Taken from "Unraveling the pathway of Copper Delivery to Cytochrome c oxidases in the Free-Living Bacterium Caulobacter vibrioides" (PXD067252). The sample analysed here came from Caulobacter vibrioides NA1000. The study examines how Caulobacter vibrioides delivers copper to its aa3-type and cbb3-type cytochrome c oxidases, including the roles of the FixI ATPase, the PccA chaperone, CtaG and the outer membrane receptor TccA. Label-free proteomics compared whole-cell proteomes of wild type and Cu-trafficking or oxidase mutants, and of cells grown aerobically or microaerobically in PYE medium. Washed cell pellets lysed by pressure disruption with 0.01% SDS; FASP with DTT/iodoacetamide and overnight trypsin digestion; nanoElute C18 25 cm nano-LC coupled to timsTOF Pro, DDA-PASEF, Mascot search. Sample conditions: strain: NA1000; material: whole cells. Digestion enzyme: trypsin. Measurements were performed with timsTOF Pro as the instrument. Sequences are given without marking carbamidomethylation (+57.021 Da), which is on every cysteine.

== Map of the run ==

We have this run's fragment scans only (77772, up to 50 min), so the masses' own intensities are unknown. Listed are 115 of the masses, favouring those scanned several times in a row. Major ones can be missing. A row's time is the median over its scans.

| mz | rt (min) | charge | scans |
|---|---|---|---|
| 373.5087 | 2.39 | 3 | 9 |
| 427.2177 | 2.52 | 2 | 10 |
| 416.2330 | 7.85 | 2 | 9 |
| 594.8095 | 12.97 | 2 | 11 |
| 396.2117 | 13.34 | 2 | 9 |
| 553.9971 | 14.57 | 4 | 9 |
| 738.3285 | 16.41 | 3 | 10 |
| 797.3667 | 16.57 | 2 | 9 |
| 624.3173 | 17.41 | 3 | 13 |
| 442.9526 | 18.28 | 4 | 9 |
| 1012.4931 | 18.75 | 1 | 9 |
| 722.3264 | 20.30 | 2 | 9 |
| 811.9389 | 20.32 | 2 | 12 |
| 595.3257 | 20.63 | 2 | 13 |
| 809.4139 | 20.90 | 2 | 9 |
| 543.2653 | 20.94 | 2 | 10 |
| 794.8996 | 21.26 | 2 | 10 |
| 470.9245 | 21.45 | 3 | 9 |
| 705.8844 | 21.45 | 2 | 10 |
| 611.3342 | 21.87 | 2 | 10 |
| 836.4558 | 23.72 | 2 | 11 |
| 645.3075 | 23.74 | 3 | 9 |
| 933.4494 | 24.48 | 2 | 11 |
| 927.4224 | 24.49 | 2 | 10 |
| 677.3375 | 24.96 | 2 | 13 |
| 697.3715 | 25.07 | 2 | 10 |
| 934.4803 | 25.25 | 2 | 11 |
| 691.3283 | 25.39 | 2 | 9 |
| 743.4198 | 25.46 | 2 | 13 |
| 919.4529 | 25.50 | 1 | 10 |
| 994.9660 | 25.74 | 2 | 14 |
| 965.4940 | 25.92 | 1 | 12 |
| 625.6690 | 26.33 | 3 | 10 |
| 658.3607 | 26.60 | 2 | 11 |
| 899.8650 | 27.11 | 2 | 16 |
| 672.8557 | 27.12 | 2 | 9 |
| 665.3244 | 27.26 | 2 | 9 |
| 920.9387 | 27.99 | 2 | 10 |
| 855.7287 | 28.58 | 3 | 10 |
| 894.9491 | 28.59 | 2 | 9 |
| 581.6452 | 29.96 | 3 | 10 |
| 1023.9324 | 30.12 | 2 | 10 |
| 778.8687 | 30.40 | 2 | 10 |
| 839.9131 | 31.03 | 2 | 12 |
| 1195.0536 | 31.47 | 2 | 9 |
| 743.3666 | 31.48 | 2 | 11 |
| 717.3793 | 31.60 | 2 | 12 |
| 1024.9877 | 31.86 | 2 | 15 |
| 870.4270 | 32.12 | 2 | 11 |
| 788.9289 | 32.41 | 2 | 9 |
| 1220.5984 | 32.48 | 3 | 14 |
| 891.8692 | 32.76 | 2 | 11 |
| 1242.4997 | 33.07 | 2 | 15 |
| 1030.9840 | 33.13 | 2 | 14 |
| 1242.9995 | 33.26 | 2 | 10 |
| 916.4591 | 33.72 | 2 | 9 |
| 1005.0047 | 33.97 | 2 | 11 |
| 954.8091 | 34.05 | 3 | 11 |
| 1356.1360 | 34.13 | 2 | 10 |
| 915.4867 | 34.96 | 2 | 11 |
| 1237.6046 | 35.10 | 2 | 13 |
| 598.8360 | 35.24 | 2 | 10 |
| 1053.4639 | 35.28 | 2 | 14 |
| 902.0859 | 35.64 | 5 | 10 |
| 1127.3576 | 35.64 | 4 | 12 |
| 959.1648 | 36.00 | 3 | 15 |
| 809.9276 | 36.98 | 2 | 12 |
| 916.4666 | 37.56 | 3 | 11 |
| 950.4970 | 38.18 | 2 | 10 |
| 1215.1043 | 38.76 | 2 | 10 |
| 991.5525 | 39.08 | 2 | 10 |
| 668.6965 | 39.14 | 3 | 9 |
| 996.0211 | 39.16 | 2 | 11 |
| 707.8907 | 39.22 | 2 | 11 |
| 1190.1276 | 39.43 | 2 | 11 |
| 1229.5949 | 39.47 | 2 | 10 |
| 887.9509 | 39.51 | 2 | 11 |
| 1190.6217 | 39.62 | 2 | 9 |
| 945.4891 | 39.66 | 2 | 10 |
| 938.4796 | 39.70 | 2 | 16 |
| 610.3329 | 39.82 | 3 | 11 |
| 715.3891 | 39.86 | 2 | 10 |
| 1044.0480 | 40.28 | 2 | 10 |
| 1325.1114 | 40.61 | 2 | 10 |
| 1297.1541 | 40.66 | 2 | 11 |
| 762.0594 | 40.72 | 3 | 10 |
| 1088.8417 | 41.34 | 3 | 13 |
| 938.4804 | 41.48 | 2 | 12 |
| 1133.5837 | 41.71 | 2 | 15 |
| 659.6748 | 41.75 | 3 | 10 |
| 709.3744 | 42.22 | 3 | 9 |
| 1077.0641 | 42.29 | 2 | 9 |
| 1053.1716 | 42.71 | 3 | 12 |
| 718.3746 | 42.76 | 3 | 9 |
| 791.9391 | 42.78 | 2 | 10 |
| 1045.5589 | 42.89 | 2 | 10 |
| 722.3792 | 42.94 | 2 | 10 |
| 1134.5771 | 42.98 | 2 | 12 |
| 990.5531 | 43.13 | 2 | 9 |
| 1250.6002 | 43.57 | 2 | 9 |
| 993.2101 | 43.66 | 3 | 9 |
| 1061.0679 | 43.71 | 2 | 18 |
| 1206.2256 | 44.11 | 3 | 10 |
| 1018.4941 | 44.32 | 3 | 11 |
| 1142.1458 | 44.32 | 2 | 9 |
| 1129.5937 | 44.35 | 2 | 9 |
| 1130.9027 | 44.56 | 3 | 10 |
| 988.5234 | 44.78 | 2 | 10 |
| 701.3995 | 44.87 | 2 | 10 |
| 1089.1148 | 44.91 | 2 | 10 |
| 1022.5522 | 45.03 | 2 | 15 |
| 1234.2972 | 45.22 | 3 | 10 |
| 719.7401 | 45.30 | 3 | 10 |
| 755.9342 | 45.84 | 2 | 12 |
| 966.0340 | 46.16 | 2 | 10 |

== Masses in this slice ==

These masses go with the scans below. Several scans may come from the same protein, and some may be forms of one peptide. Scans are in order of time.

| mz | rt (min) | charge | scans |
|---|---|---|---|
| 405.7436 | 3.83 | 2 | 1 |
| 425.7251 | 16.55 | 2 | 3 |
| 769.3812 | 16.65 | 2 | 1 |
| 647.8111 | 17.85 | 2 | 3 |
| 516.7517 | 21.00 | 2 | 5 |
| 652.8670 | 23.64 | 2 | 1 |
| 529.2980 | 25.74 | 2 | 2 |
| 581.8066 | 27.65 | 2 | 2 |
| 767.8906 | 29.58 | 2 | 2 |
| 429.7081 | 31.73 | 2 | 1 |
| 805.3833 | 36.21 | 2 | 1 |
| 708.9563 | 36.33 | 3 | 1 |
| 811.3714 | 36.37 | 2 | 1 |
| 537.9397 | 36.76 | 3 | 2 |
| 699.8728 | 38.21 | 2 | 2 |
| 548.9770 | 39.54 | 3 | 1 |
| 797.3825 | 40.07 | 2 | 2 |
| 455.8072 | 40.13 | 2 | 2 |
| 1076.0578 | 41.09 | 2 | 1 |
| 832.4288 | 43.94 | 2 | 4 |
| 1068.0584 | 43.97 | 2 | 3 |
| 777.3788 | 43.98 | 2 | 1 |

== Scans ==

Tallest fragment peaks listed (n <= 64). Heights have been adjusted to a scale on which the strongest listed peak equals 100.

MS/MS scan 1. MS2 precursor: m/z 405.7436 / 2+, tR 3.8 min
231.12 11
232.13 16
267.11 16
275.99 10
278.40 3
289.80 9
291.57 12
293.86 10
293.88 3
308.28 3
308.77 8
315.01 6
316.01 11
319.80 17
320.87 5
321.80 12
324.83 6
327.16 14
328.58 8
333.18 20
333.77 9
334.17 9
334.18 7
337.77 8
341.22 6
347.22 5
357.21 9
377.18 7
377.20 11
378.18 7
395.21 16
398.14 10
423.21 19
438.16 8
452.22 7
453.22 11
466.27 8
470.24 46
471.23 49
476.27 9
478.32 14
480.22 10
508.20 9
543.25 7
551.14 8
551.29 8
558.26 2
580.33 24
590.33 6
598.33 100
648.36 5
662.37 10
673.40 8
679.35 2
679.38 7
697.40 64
Top hit: LVKHEGK, 0.98
Peak labels:
333.18 → y3
377.20 → internal KHE-H2O
395.21 → internal KHE
452.22 → y4-H2O
470.24 → y4
478.32 → b4
580.33 → y5-H2O
590.33 → b5-NH3
598.33 → y5
679.38 → y6-H2O
697.40 → y6

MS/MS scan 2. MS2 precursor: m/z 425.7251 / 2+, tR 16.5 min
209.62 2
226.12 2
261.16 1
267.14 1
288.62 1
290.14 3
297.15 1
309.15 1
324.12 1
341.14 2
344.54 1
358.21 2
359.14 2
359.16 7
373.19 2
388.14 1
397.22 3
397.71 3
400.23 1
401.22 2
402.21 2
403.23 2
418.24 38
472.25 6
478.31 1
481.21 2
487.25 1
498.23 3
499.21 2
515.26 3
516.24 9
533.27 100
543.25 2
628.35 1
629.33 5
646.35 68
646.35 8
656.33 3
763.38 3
Top hit: GFIDKDR, 0.99
Peak labels:
267.14 → y4 2+
290.14 → y2
359.16 → internal DKD
397.22 → y6 2+
400.23 → y3-H2O
401.22 → y3-NH3
418.24 → y3
515.26 → y4-H2O
516.24 → y4-NH3
533.27 → y4
628.35 → y5-H2O
629.33 → y5-NH3
646.35 → y5

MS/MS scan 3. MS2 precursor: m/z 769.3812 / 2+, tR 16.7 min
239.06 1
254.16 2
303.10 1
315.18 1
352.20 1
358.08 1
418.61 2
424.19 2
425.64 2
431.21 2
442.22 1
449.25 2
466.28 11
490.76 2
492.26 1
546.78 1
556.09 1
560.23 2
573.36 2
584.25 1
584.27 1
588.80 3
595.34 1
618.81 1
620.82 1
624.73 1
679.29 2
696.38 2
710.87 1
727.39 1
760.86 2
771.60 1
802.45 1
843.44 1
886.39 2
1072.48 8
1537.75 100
Top hit: SRADQHFTEPPPR, 0.90
Peak labels:
254.16 → y2-H2O
315.18 → b3
352.20 → y3-NH3
449.25 → y4-NH3
466.28 → y4
490.76 → y8 2+
696.38 → y6
760.86 → prec-NH3 2+
843.44 → y7
1072.48 → b9

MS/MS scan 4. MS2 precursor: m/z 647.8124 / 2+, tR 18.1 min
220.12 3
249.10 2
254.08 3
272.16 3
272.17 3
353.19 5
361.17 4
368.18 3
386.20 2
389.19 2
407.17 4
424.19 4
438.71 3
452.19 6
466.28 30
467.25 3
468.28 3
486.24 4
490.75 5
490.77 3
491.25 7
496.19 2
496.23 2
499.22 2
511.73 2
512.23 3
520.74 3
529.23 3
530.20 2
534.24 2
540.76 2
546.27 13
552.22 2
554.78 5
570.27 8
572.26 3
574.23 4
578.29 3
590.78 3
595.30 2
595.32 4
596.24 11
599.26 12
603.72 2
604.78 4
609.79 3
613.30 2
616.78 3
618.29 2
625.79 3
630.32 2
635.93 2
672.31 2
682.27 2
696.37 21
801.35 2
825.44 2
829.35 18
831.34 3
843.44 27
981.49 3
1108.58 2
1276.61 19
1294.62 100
Relative to scan 3, this peptide measures about 243.14 Da lighter. Recurring here: scan 3's y4, y6, y7 and y8 2+. Moved by the same mass: that scan's b9 to 829.35 (b7 here).
Top hit: ADQHFTEPPPR, 0.99
Peak labels:
272.17 → y2
452.19 → b4
466.28 → y4
490.75 → y8 2+
512.23 → b9 2+
546.27 → y9-NH3 2+
554.78 → y9 2+
578.29 → y5-NH3
595.32 → y5
599.26 → b5
696.37 → y6
825.44 → y7-H2O
829.35 → b7
843.44 → y7
1294.62 → prec

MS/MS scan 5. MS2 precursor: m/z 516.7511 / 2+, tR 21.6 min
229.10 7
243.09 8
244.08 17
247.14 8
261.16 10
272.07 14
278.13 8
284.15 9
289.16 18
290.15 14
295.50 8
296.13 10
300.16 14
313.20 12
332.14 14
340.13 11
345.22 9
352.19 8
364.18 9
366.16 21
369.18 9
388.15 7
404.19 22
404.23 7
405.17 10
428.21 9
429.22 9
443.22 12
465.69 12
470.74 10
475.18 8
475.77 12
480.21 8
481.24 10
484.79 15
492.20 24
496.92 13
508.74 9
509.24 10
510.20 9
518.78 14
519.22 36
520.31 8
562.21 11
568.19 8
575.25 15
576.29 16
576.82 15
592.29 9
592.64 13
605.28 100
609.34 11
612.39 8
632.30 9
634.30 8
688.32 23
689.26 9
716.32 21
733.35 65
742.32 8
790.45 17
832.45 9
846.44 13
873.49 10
Top hit: GEIQISDDR, 0.99
Peak labels:
290.15 → y2
300.16 → b3
388.15 → y3-NH3
405.17 → y3
428.21 → b4
475.18 → y4-NH3
492.20 → y4
605.28 → y5
716.32 → y6-NH3
733.35 → y6
846.44 → y7

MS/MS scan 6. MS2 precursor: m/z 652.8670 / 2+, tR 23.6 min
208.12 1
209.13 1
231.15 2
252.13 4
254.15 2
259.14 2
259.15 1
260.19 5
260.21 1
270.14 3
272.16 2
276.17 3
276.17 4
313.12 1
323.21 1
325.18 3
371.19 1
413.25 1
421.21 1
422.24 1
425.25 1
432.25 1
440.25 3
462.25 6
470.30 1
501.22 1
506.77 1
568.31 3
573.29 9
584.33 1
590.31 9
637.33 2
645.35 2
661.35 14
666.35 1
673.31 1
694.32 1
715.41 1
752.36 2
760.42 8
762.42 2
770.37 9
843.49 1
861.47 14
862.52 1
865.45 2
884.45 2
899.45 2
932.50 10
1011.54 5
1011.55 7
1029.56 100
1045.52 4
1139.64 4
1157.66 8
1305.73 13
Top hit: FKPATVAQSDLK, 0.99
Peak labels:
252.13 → internal PAT-H2O
259.15 → b2-NH3
260.19 → y2
270.14 → internal PAT
276.17 → b2
422.24 → b8 2+
440.25 → internal PATVA
462.25 → y4
506.77 → y10-NH3 2+
568.31 → internal PATVAQ
573.29 → y5-NH3
590.31 → y5
661.35 → y6
715.41 → b7
760.42 → y7
861.47 → y8
932.50 → y9
1011.55 → y10-H2O
1029.56 → y10
1045.52 → b10
1139.64 → y11-H2O
1157.66 → y11

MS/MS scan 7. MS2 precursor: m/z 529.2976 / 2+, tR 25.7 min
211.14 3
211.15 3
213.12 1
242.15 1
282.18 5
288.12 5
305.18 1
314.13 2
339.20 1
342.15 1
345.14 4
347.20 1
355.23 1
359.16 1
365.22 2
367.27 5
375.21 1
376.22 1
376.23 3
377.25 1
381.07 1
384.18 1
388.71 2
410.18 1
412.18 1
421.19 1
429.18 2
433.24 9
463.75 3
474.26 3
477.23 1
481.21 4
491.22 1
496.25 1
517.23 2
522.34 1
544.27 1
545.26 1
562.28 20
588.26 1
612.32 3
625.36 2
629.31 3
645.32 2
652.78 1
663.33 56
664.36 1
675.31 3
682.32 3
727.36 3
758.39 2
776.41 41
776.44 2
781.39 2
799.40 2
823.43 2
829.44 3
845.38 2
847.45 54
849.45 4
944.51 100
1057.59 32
Top hit: LPAITEGASAK, 0.99
Peak labels:
211.14 → b2
282.18 → b3
288.12 → internal TEG
305.18 → y3
345.14 → internal EGAS
359.16 → internal TEGA
376.22 → y4
377.25 → b4-H2O
388.71 → y8 2+
433.24 → y5
463.75 → y10-H2O 2+
544.27 → y6-H2O
545.26 → y6-NH3
562.28 → y6
625.36 → b6
645.32 → y7-H2O
663.33 → y7
664.36 → b7-H2O
776.41 → y8
829.44 → y9-H2O
847.45 → y9
944.51 → y10
1057.59 → prec

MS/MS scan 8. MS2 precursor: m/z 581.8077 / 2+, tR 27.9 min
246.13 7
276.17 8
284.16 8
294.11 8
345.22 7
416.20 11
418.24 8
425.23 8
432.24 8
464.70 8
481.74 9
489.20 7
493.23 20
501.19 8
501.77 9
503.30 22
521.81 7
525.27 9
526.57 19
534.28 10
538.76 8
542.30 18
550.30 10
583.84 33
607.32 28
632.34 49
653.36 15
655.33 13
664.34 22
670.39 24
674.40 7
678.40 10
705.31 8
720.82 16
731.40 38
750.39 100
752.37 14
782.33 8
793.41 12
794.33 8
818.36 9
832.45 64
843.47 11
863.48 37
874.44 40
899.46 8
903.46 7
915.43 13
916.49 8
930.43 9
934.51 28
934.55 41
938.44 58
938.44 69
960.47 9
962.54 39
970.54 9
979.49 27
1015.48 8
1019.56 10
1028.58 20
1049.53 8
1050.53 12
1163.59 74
Top hit: no confident match

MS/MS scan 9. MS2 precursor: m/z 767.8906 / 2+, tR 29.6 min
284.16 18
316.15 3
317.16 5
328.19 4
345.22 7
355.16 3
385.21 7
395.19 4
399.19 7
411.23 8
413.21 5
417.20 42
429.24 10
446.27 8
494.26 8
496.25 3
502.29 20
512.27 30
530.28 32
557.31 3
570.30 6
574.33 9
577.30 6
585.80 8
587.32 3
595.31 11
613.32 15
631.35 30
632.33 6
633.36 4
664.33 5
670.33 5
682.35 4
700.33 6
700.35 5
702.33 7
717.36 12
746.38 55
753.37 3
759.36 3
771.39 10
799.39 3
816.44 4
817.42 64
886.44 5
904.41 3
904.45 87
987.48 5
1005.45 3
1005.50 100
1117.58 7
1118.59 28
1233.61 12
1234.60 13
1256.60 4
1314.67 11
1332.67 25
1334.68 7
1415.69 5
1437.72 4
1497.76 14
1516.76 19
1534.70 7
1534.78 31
Top hit: TTVDLTSADGQTGLR, 0.99
Peak labels:
284.16 → b3-H2O
328.19 → internal VDL
345.22 → y3
399.19 → b4-H2O
417.20 → b4
429.24 → y4-NH3
446.27 → y4
502.29 → a5
512.27 → b5-H2O
530.28 → b5
557.31 → y5-NH3
574.33 → y5
613.32 → b6-H2O
631.35 → y6
700.35 → b7-H2O
717.36 → y14 2+
746.38 → y7
771.39 → b8-H2O
799.39 → y8-H2O
817.42 → y8
886.44 → y9-H2O
904.45 → y9
987.48 → y10-H2O
1005.50 → y10
1118.59 → y11
1233.61 → y12
1314.67 → y13-H2O
1332.67 → y13
1415.69 → y14-H2O
1534.78 → prec

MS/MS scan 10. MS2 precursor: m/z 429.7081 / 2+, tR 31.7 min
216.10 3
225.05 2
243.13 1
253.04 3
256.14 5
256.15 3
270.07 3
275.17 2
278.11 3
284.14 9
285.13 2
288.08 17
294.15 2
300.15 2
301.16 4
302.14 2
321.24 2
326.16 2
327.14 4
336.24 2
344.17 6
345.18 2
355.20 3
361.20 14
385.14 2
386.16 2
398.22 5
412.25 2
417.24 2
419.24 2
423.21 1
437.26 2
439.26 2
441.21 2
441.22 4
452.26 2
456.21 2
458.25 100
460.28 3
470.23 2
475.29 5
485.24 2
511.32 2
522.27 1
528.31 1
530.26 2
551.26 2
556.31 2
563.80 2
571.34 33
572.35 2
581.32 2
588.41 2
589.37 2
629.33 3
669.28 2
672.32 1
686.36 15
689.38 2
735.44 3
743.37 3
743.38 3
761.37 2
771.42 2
Top hit: DGDLPWR, 0.99
Peak labels:
256.15 → internal PW-CO
270.07 → b3-H2O
284.14 → internal PW
288.08 → b3
361.20 → y2
441.22 → y3-NH3
458.25 → y3
571.34 → y4
686.36 → y5
743.38 → y6

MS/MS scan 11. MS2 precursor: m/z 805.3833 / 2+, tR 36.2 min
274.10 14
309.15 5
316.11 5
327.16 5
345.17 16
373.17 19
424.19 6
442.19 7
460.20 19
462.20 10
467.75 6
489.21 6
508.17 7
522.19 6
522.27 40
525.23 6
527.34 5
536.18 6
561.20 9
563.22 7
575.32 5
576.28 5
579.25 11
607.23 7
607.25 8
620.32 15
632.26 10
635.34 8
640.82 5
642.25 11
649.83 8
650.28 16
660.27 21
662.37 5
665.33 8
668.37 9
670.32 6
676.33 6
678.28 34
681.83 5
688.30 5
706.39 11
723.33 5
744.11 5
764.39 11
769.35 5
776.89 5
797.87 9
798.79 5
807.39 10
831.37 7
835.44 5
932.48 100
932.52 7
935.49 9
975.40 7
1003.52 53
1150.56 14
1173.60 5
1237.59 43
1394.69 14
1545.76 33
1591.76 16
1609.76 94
Top hit: TDGVSM[+15.9949]APEAIFEAR, 0.99
Peak labels:
274.10 → b3
373.17 → b4
442.19 → b5-H2O
460.20 → b5
522.27 → y4
607.25 → b6
635.34 → y5
650.28 → a7
660.27 → b7-H2O
678.28 → b7
706.39 → y6
835.44 → y7
932.48 → y8
975.40 → b10
1003.52 → y9
1150.56 → y10
1237.59 → y11

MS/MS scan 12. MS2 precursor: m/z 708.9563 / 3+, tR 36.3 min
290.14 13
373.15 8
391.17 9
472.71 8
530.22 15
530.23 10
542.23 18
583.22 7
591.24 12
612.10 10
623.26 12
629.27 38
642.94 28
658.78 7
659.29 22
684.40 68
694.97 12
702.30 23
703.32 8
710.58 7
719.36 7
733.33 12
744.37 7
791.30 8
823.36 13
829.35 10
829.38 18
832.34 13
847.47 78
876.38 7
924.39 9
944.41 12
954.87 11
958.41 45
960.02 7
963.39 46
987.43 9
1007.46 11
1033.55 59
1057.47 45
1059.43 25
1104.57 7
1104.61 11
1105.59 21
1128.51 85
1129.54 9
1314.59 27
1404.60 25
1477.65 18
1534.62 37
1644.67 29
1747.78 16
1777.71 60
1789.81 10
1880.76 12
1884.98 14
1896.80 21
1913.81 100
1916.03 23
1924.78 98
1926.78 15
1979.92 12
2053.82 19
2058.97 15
Top hit: AEFDQMSAWDDSLSHDDR, 0.99
Peak labels:
290.14 → y2
373.15 → internal AWD
472.71 → y8 2+
530.22 → y9 2+
542.23 → y4
591.24 → b5
623.26 → y10 2+
629.27 → y5
658.78 → y11 2+
702.30 → y12 2+
791.30 → b7-H2O
829.38 → y7
944.41 → y8
1059.43 → y9
1534.62 → y13
1644.67 → y14-H2O
1777.71 → y15
1924.78 → y16
2053.82 → y17

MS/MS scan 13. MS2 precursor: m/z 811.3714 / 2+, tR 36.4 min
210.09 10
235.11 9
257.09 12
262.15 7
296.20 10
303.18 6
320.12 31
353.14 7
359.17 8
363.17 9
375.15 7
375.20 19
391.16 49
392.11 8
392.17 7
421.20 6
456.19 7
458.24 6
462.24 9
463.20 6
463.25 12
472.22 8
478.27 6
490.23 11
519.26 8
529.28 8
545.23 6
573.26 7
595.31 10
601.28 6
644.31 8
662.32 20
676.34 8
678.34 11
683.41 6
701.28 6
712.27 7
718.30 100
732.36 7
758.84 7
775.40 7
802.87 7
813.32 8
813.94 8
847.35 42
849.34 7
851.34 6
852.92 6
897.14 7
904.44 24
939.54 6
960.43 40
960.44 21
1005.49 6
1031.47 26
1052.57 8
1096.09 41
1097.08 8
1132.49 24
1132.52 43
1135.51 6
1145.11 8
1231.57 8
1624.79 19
Top hit: DFGAVTALEPDDESR, 0.99
Peak labels:
235.11 → a2
320.12 → b3
375.20 → internal FGAV
391.16 → b4
472.22 → b5-H2O
490.23 → b5
644.31 → b7-H2O
662.32 → b7
701.28 → y6-NH3
718.30 → y6
775.40 → b8
802.87 → prec-NH3 2+
847.35 → y7
904.44 → b9
960.43 → y8
1031.47 → y9
1132.52 → y10
1231.57 → y11

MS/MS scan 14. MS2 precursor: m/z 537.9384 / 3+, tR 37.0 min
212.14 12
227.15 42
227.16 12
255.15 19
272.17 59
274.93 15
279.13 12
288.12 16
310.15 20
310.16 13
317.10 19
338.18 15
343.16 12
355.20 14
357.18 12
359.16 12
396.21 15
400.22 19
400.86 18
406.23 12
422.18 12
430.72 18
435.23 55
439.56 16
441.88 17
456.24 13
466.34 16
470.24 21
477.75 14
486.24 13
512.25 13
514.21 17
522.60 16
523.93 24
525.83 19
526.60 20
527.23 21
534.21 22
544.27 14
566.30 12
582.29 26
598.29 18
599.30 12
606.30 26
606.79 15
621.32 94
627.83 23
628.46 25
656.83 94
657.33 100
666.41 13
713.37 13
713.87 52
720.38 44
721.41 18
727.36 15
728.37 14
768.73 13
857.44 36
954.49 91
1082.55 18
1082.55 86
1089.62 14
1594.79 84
Top hit: WLTEGAPHVWRPY, 0.99
Peak labels:
272.17 → a2
279.13 → y2
359.16 → internal TEGA
435.23 → y3
477.75 → y7 2+
512.25 → b4-H2O
606.30 → y10 2+
621.32 → y4
656.83 → y11 2+
657.33 → y11 2+ 13C
713.37 → y12 2+
720.38 → y5
857.44 → y6
954.49 → y7
1082.55 → y9

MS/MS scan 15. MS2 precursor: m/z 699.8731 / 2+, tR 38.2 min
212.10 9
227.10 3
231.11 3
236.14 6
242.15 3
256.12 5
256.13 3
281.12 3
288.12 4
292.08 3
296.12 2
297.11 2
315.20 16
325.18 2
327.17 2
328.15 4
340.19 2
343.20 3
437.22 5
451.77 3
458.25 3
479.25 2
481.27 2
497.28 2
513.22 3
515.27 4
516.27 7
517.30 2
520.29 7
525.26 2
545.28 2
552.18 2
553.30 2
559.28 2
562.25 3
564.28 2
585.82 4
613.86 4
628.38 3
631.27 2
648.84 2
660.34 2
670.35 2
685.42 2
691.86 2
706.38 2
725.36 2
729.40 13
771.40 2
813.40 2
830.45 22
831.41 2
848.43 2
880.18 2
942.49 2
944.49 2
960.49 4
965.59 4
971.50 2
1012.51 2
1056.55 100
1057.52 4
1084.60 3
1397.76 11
Top hit: ATGLPETTLGWPR, 0.99
Peak labels:
212.10 → b3-H2O
227.10 → internal PE
315.20 → a4
325.18 → b4-H2O
328.15 → internal PET
340.19 → internal LPE
343.20 → b4
458.25 → y3
515.27 → y4
670.35 → b7
729.40 → y6
771.40 → b8
830.45 → y7
1056.55 → y9

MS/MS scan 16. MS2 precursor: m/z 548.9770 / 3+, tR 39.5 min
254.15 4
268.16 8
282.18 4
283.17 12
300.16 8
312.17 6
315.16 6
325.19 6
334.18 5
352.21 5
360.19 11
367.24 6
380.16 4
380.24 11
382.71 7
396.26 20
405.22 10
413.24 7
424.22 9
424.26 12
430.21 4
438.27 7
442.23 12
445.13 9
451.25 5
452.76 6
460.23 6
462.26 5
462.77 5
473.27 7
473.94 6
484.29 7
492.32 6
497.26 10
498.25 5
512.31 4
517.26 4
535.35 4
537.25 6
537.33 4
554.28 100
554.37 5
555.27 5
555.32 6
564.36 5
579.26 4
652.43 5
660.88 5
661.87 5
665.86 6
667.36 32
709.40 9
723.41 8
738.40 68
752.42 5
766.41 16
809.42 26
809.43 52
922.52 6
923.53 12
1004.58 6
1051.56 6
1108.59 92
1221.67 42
Top hit: IGGPVLGELAAIGHANR, 0.99
Peak labels:
325.19 → b4
334.18 → y6 2+
360.19 → y3
396.26 → a5
405.22 → y8 2+
413.24 → internal LGEL
424.26 → b5
473.27 → y14 3+
497.26 → y4
537.25 → y5-NH3
537.33 → b6
554.28 → y5
660.88 → y13 2+
667.36 → y6
709.40 → y14 2+
723.41 → b8
738.40 → y7
766.41 → y16 2+
809.43 → y8
922.52 → y9
1051.56 → y10
1108.59 → y11
1221.67 → y12

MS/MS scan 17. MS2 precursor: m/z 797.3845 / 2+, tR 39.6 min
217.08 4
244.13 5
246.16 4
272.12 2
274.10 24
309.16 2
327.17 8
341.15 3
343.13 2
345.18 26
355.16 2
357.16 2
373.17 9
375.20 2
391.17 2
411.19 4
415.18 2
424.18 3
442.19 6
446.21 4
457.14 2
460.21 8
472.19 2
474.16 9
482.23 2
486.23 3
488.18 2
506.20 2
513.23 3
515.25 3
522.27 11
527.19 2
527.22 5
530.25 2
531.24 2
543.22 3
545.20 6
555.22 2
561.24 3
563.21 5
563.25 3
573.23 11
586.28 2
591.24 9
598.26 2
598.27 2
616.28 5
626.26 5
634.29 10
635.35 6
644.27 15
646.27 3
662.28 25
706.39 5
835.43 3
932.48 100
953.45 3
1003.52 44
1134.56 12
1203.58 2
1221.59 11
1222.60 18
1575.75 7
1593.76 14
Relative to scan 11, this peptide measures about 16.00 Da lighter. Recurring here: scan 11's b4, b5, y4, y5, y6, y7, y8 and y9. Shifted by that mass: that scan's b6 to 591.24, b7 to 662.28, y10 to 1134.56, y11 to 1221.59.
Top hit: TDGVSMAPEAIFEAR, 0.99
Peak labels:
217.08 → b2
244.13 → internal GVS
246.16 → y2
272.12 → internal DGV
274.10 → b3
345.18 → a4
355.16 → b4-H2O
373.17 → b4
375.20 → y3
442.19 → b5-H2O
460.21 → b5
522.27 → y4
563.25 → a6
573.23 → b6-H2O
591.24 → b6
634.29 → a7
635.35 → y5
644.27 → b7-H2O
662.28 → b7
706.39 → y6
835.43 → y7
932.48 → y8
1003.52 → y9
1134.56 → y10
1203.58 → y11-H2O
1221.59 → y11
1593.76 → prec

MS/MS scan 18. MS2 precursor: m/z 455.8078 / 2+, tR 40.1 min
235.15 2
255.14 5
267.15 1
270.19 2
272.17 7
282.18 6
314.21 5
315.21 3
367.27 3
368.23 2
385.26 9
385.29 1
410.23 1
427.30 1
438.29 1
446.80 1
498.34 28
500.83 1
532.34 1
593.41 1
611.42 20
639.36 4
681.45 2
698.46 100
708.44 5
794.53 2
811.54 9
Top hit: VLSLLIPR, 0.99
Peak labels:
255.14 → y2-NH3
272.17 → y2
282.18 → b3-H2O
314.21 → internal LSL
368.23 → y3-NH3
385.26 → y3
427.30 → internal LSLL
446.80 → prec-H2O 2+
498.34 → y4
611.42 → y5
698.46 → y6
811.54 → y7

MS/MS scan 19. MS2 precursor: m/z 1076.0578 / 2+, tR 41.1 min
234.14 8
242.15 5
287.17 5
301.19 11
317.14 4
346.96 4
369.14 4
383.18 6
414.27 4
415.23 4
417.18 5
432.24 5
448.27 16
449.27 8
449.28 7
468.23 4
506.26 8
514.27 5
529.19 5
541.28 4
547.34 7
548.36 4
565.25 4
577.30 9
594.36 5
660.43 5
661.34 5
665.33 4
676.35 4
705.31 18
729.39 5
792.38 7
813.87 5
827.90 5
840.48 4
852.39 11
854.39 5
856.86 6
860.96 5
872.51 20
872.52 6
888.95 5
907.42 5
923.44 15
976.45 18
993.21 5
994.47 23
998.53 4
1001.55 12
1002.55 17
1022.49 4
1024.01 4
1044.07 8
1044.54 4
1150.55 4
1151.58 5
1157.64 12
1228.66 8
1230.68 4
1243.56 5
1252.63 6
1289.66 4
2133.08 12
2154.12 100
Top hit: TGSLFAM[+15.9949]QAAGVEPDIVTLSK, 0.99
Peak labels:
234.14 → y2
448.27 → y4
506.26 → b5
547.34 → y5
577.30 → b6
660.43 → y6
852.39 → b8
872.51 → y8
923.44 → b9
976.45 → b10-H2O
994.47 → b10
1001.55 → y9
1150.55 → b12
1157.64 → y11
1228.66 → y12

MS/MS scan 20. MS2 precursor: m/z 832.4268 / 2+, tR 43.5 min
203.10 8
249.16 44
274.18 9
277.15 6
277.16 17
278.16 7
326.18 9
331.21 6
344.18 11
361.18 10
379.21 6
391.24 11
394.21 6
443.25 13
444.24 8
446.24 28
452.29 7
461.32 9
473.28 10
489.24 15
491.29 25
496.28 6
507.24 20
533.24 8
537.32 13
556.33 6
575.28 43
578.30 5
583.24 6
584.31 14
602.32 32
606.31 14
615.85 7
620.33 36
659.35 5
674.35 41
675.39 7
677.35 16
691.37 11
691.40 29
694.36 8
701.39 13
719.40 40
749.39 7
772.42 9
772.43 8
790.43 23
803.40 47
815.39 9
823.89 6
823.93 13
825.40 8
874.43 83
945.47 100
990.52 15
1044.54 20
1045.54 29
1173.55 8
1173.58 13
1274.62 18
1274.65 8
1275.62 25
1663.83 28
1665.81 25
Top hit: LYLTEVAAEVEGDVR, 0.99
Peak labels:
249.16 → a2
274.18 → y2
277.16 → b2
344.18 → internal LTE
443.25 → internal LTEV
446.24 → y4
473.28 → b4-H2O
491.29 → b4
507.24 → internal YLTE
575.28 → y5
602.32 → b5-H2O
620.33 → b5
674.35 → y6
691.40 → a6
694.36 → y13 2+
701.39 → b6-H2O
719.40 → b6
772.43 → b7-H2O
790.43 → b7
803.40 → y7
823.93 → prec-NH3 2+
874.43 → y8
945.47 → y9
990.52 → b9
1044.54 → y10
1173.58 → y11
1274.62 → y12
1275.62 → y12 13C

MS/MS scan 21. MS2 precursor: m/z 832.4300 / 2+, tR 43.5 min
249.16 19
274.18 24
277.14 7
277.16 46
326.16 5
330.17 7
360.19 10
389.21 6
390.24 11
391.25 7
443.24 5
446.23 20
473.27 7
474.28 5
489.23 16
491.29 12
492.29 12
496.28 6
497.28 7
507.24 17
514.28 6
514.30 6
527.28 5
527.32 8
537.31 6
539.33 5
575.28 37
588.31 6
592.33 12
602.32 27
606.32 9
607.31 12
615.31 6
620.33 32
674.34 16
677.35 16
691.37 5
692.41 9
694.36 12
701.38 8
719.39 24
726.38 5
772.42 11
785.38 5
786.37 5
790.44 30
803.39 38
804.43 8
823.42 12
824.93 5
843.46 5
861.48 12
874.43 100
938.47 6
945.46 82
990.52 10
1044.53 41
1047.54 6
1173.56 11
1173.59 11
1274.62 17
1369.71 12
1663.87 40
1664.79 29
Same precursor as scan 20 and at about the same time. Recurring here: scan 20's y6, y7, y8, y9, y10, y11, y12 and y13 2+.
Top hit: LYLTEVAAEVEGDVR, 0.99
Peak labels:
249.16 → a2
274.18 → y2
277.16 → b2
330.17 → internal TEV
389.21 → y3
390.24 → b3
446.23 → y4
473.27 → b4-H2O
491.29 → b4
575.28 → y5
592.33 → a5
602.32 → b5-H2O
620.33 → b5
674.34 → y6
694.36 → y13 2+
701.38 → b6-H2O
719.39 → b6
772.42 → b7-H2O
785.38 → y7-H2O
786.37 → y7-NH3
790.44 → b7
803.39 → y7
823.42 → prec-H2O 2+
843.46 → b8-H2O
861.48 → b8
874.43 → y8
945.46 → y9
990.52 → b9
1044.53 → y10
1173.59 → y11
1274.62 → y12
1369.71 → y13-H2O

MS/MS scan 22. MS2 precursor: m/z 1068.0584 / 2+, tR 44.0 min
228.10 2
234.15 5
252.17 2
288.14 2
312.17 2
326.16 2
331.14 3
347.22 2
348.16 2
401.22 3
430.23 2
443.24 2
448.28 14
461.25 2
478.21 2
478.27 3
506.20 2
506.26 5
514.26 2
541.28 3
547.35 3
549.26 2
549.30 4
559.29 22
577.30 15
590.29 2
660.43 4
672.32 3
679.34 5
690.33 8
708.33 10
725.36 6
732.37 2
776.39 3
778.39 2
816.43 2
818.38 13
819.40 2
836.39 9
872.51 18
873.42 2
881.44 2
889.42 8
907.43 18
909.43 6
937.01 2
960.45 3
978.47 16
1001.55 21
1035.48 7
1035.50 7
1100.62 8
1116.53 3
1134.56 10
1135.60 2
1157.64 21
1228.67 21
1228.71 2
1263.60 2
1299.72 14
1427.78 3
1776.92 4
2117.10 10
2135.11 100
Relative to scan 19, this peptide measures about 16.00 Da lighter. The peaks in common include scan 19's y2, y4, y5, y6, y8, y9, y11 and y12. Moved by the same mass: that scan's b8 to 836.39, b9 to 907.43, b10 to 978.47, b12 to 1134.56.
Top hit: TGSLFAMQAAGVEPDIVTLSK, 0.99
Peak labels:
228.10 → b3-H2O
234.15 → y2
331.14 → internal AMQ
347.22 → y3
448.28 → y4
478.21 → internal FAMQ
478.27 → a5
506.26 → b5
547.35 → y5
549.30 → a6
559.29 → b6-H2O
577.30 → b6
660.43 → y6
690.33 → b7-H2O
708.33 → b7
818.38 → b8-H2O
836.39 → b8
872.51 → y8
889.42 → b9-H2O
907.43 → b9
960.45 → b10-H2O
978.47 → b10
1001.55 → y9
1035.50 → b11
1100.62 → y10
1116.53 → b12-H2O
1134.56 → b12
1157.64 → y11
1228.67 → y12
1263.60 → b13
1299.72 → y13
1427.78 → y14
1776.92 → y17
2135.11 → prec

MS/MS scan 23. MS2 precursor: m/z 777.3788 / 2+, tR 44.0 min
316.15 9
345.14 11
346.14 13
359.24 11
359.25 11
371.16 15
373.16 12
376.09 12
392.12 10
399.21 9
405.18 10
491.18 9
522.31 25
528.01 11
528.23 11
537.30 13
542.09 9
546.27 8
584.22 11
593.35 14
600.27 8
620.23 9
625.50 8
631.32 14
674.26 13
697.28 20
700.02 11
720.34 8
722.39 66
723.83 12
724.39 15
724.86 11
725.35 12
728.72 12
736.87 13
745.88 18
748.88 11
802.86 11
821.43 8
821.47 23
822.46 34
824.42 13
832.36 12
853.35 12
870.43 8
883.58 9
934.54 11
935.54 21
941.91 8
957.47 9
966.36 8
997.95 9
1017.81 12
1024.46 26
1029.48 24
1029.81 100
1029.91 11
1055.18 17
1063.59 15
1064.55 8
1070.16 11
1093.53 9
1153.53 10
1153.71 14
Top hit: DLDM[+15.9949]ELVEAYLAR, 0.99
Peak labels:
316.15 → a3
359.24 → y3
491.18 → b4
522.31 → y4
593.35 → y5
620.23 → b5
722.39 → y6
832.36 → b7
934.54 → y8
1063.59 → y9

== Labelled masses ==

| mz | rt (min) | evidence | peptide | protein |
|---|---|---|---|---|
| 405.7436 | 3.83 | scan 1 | LVKHEGK | topA |
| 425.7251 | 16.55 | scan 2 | GFIDKDR | DUF3606 domain-containing protein (A0A0H3C5V9) |
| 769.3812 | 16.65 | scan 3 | SRADQHFTEPPPR | topA |
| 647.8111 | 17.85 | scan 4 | ADQHFTEPPPR | topA |
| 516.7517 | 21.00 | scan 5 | GEIQISDDR | FliN family protein (A0A0H3CBL7) |
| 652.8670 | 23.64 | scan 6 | FKPATVAQSDLK | Endonuclease/exonuclease/phosphatase family protein (A0A0H3C8H1) |
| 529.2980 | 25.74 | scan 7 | LPAITEGASAK | topA |
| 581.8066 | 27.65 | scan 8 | not assigned | - |
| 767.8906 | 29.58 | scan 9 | TTVDLTSADGQTGLR | topA |
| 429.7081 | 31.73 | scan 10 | DGDLPWR | Dihydrofolate reductase (A0A0H3C9U0) |
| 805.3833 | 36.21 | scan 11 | TDGVSM[+15.9949]APEAIFEAR | topA |
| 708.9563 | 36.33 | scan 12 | AEFDQMSAWDDSLSHDDR | Alkanesulfonate monooxygenase (A0A0H3C8Y1) |
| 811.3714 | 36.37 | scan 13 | DFGAVTALEPDDESR | Methyltransferase (A0A0H3CAG4) |
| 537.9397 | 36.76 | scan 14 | WLTEGAPHVWRPY | bioA |
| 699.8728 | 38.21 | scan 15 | ATGLPETTLGWPR | Bleomycin resistance protein (A0A0H3CA71) |
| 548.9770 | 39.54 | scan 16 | IGGPVLGELAAIGHANR | TonB-dependent receptor (A0A0H3C625) |
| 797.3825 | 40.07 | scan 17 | TDGVSMAPEAIFEAR | topA |
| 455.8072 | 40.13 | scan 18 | VLSLLIPR | Uncharacterized protein (A0A0H3C3L3) |
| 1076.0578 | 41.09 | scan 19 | TGSLFAM[+15.9949]QAAGVEPDIVTLSK | bioA |
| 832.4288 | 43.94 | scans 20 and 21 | LYLTEVAAEVEGDVR | Dihydrofolate reductase (A0A0H3C9U0) |
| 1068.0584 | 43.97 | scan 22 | TGSLFAMQAAGVEPDIVTLSK | bioA |
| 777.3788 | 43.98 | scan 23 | DLDM[+15.9949]ELVEAYLAR | topA |

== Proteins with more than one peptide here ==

- Scans 1, 3, 4, 7, 9, 11, 17 and 23: 7 peptides of DNA topoisomerase 1 (topA, A0A0H3CA12). These scans cover residues 129-141, 210-216, 305-319, 394-408, 438-448 and 452-464 of its 899 residues.
- Scans 10, 20 and 21: 2 peptides of Dihydrofolate reductase (CCNA_02210, A0A0H3C9U0). These scans cover residues 21-27 and 122-136 of its 171 residues.
- Scans 14, 19 and 22: 2 peptides of Adenosylmethionine-8-amino-7-oxononanoate aminotransferase (bioA, A0A0H3C742). These scans cover residues 6-18 and 249-269 of its 420 residues.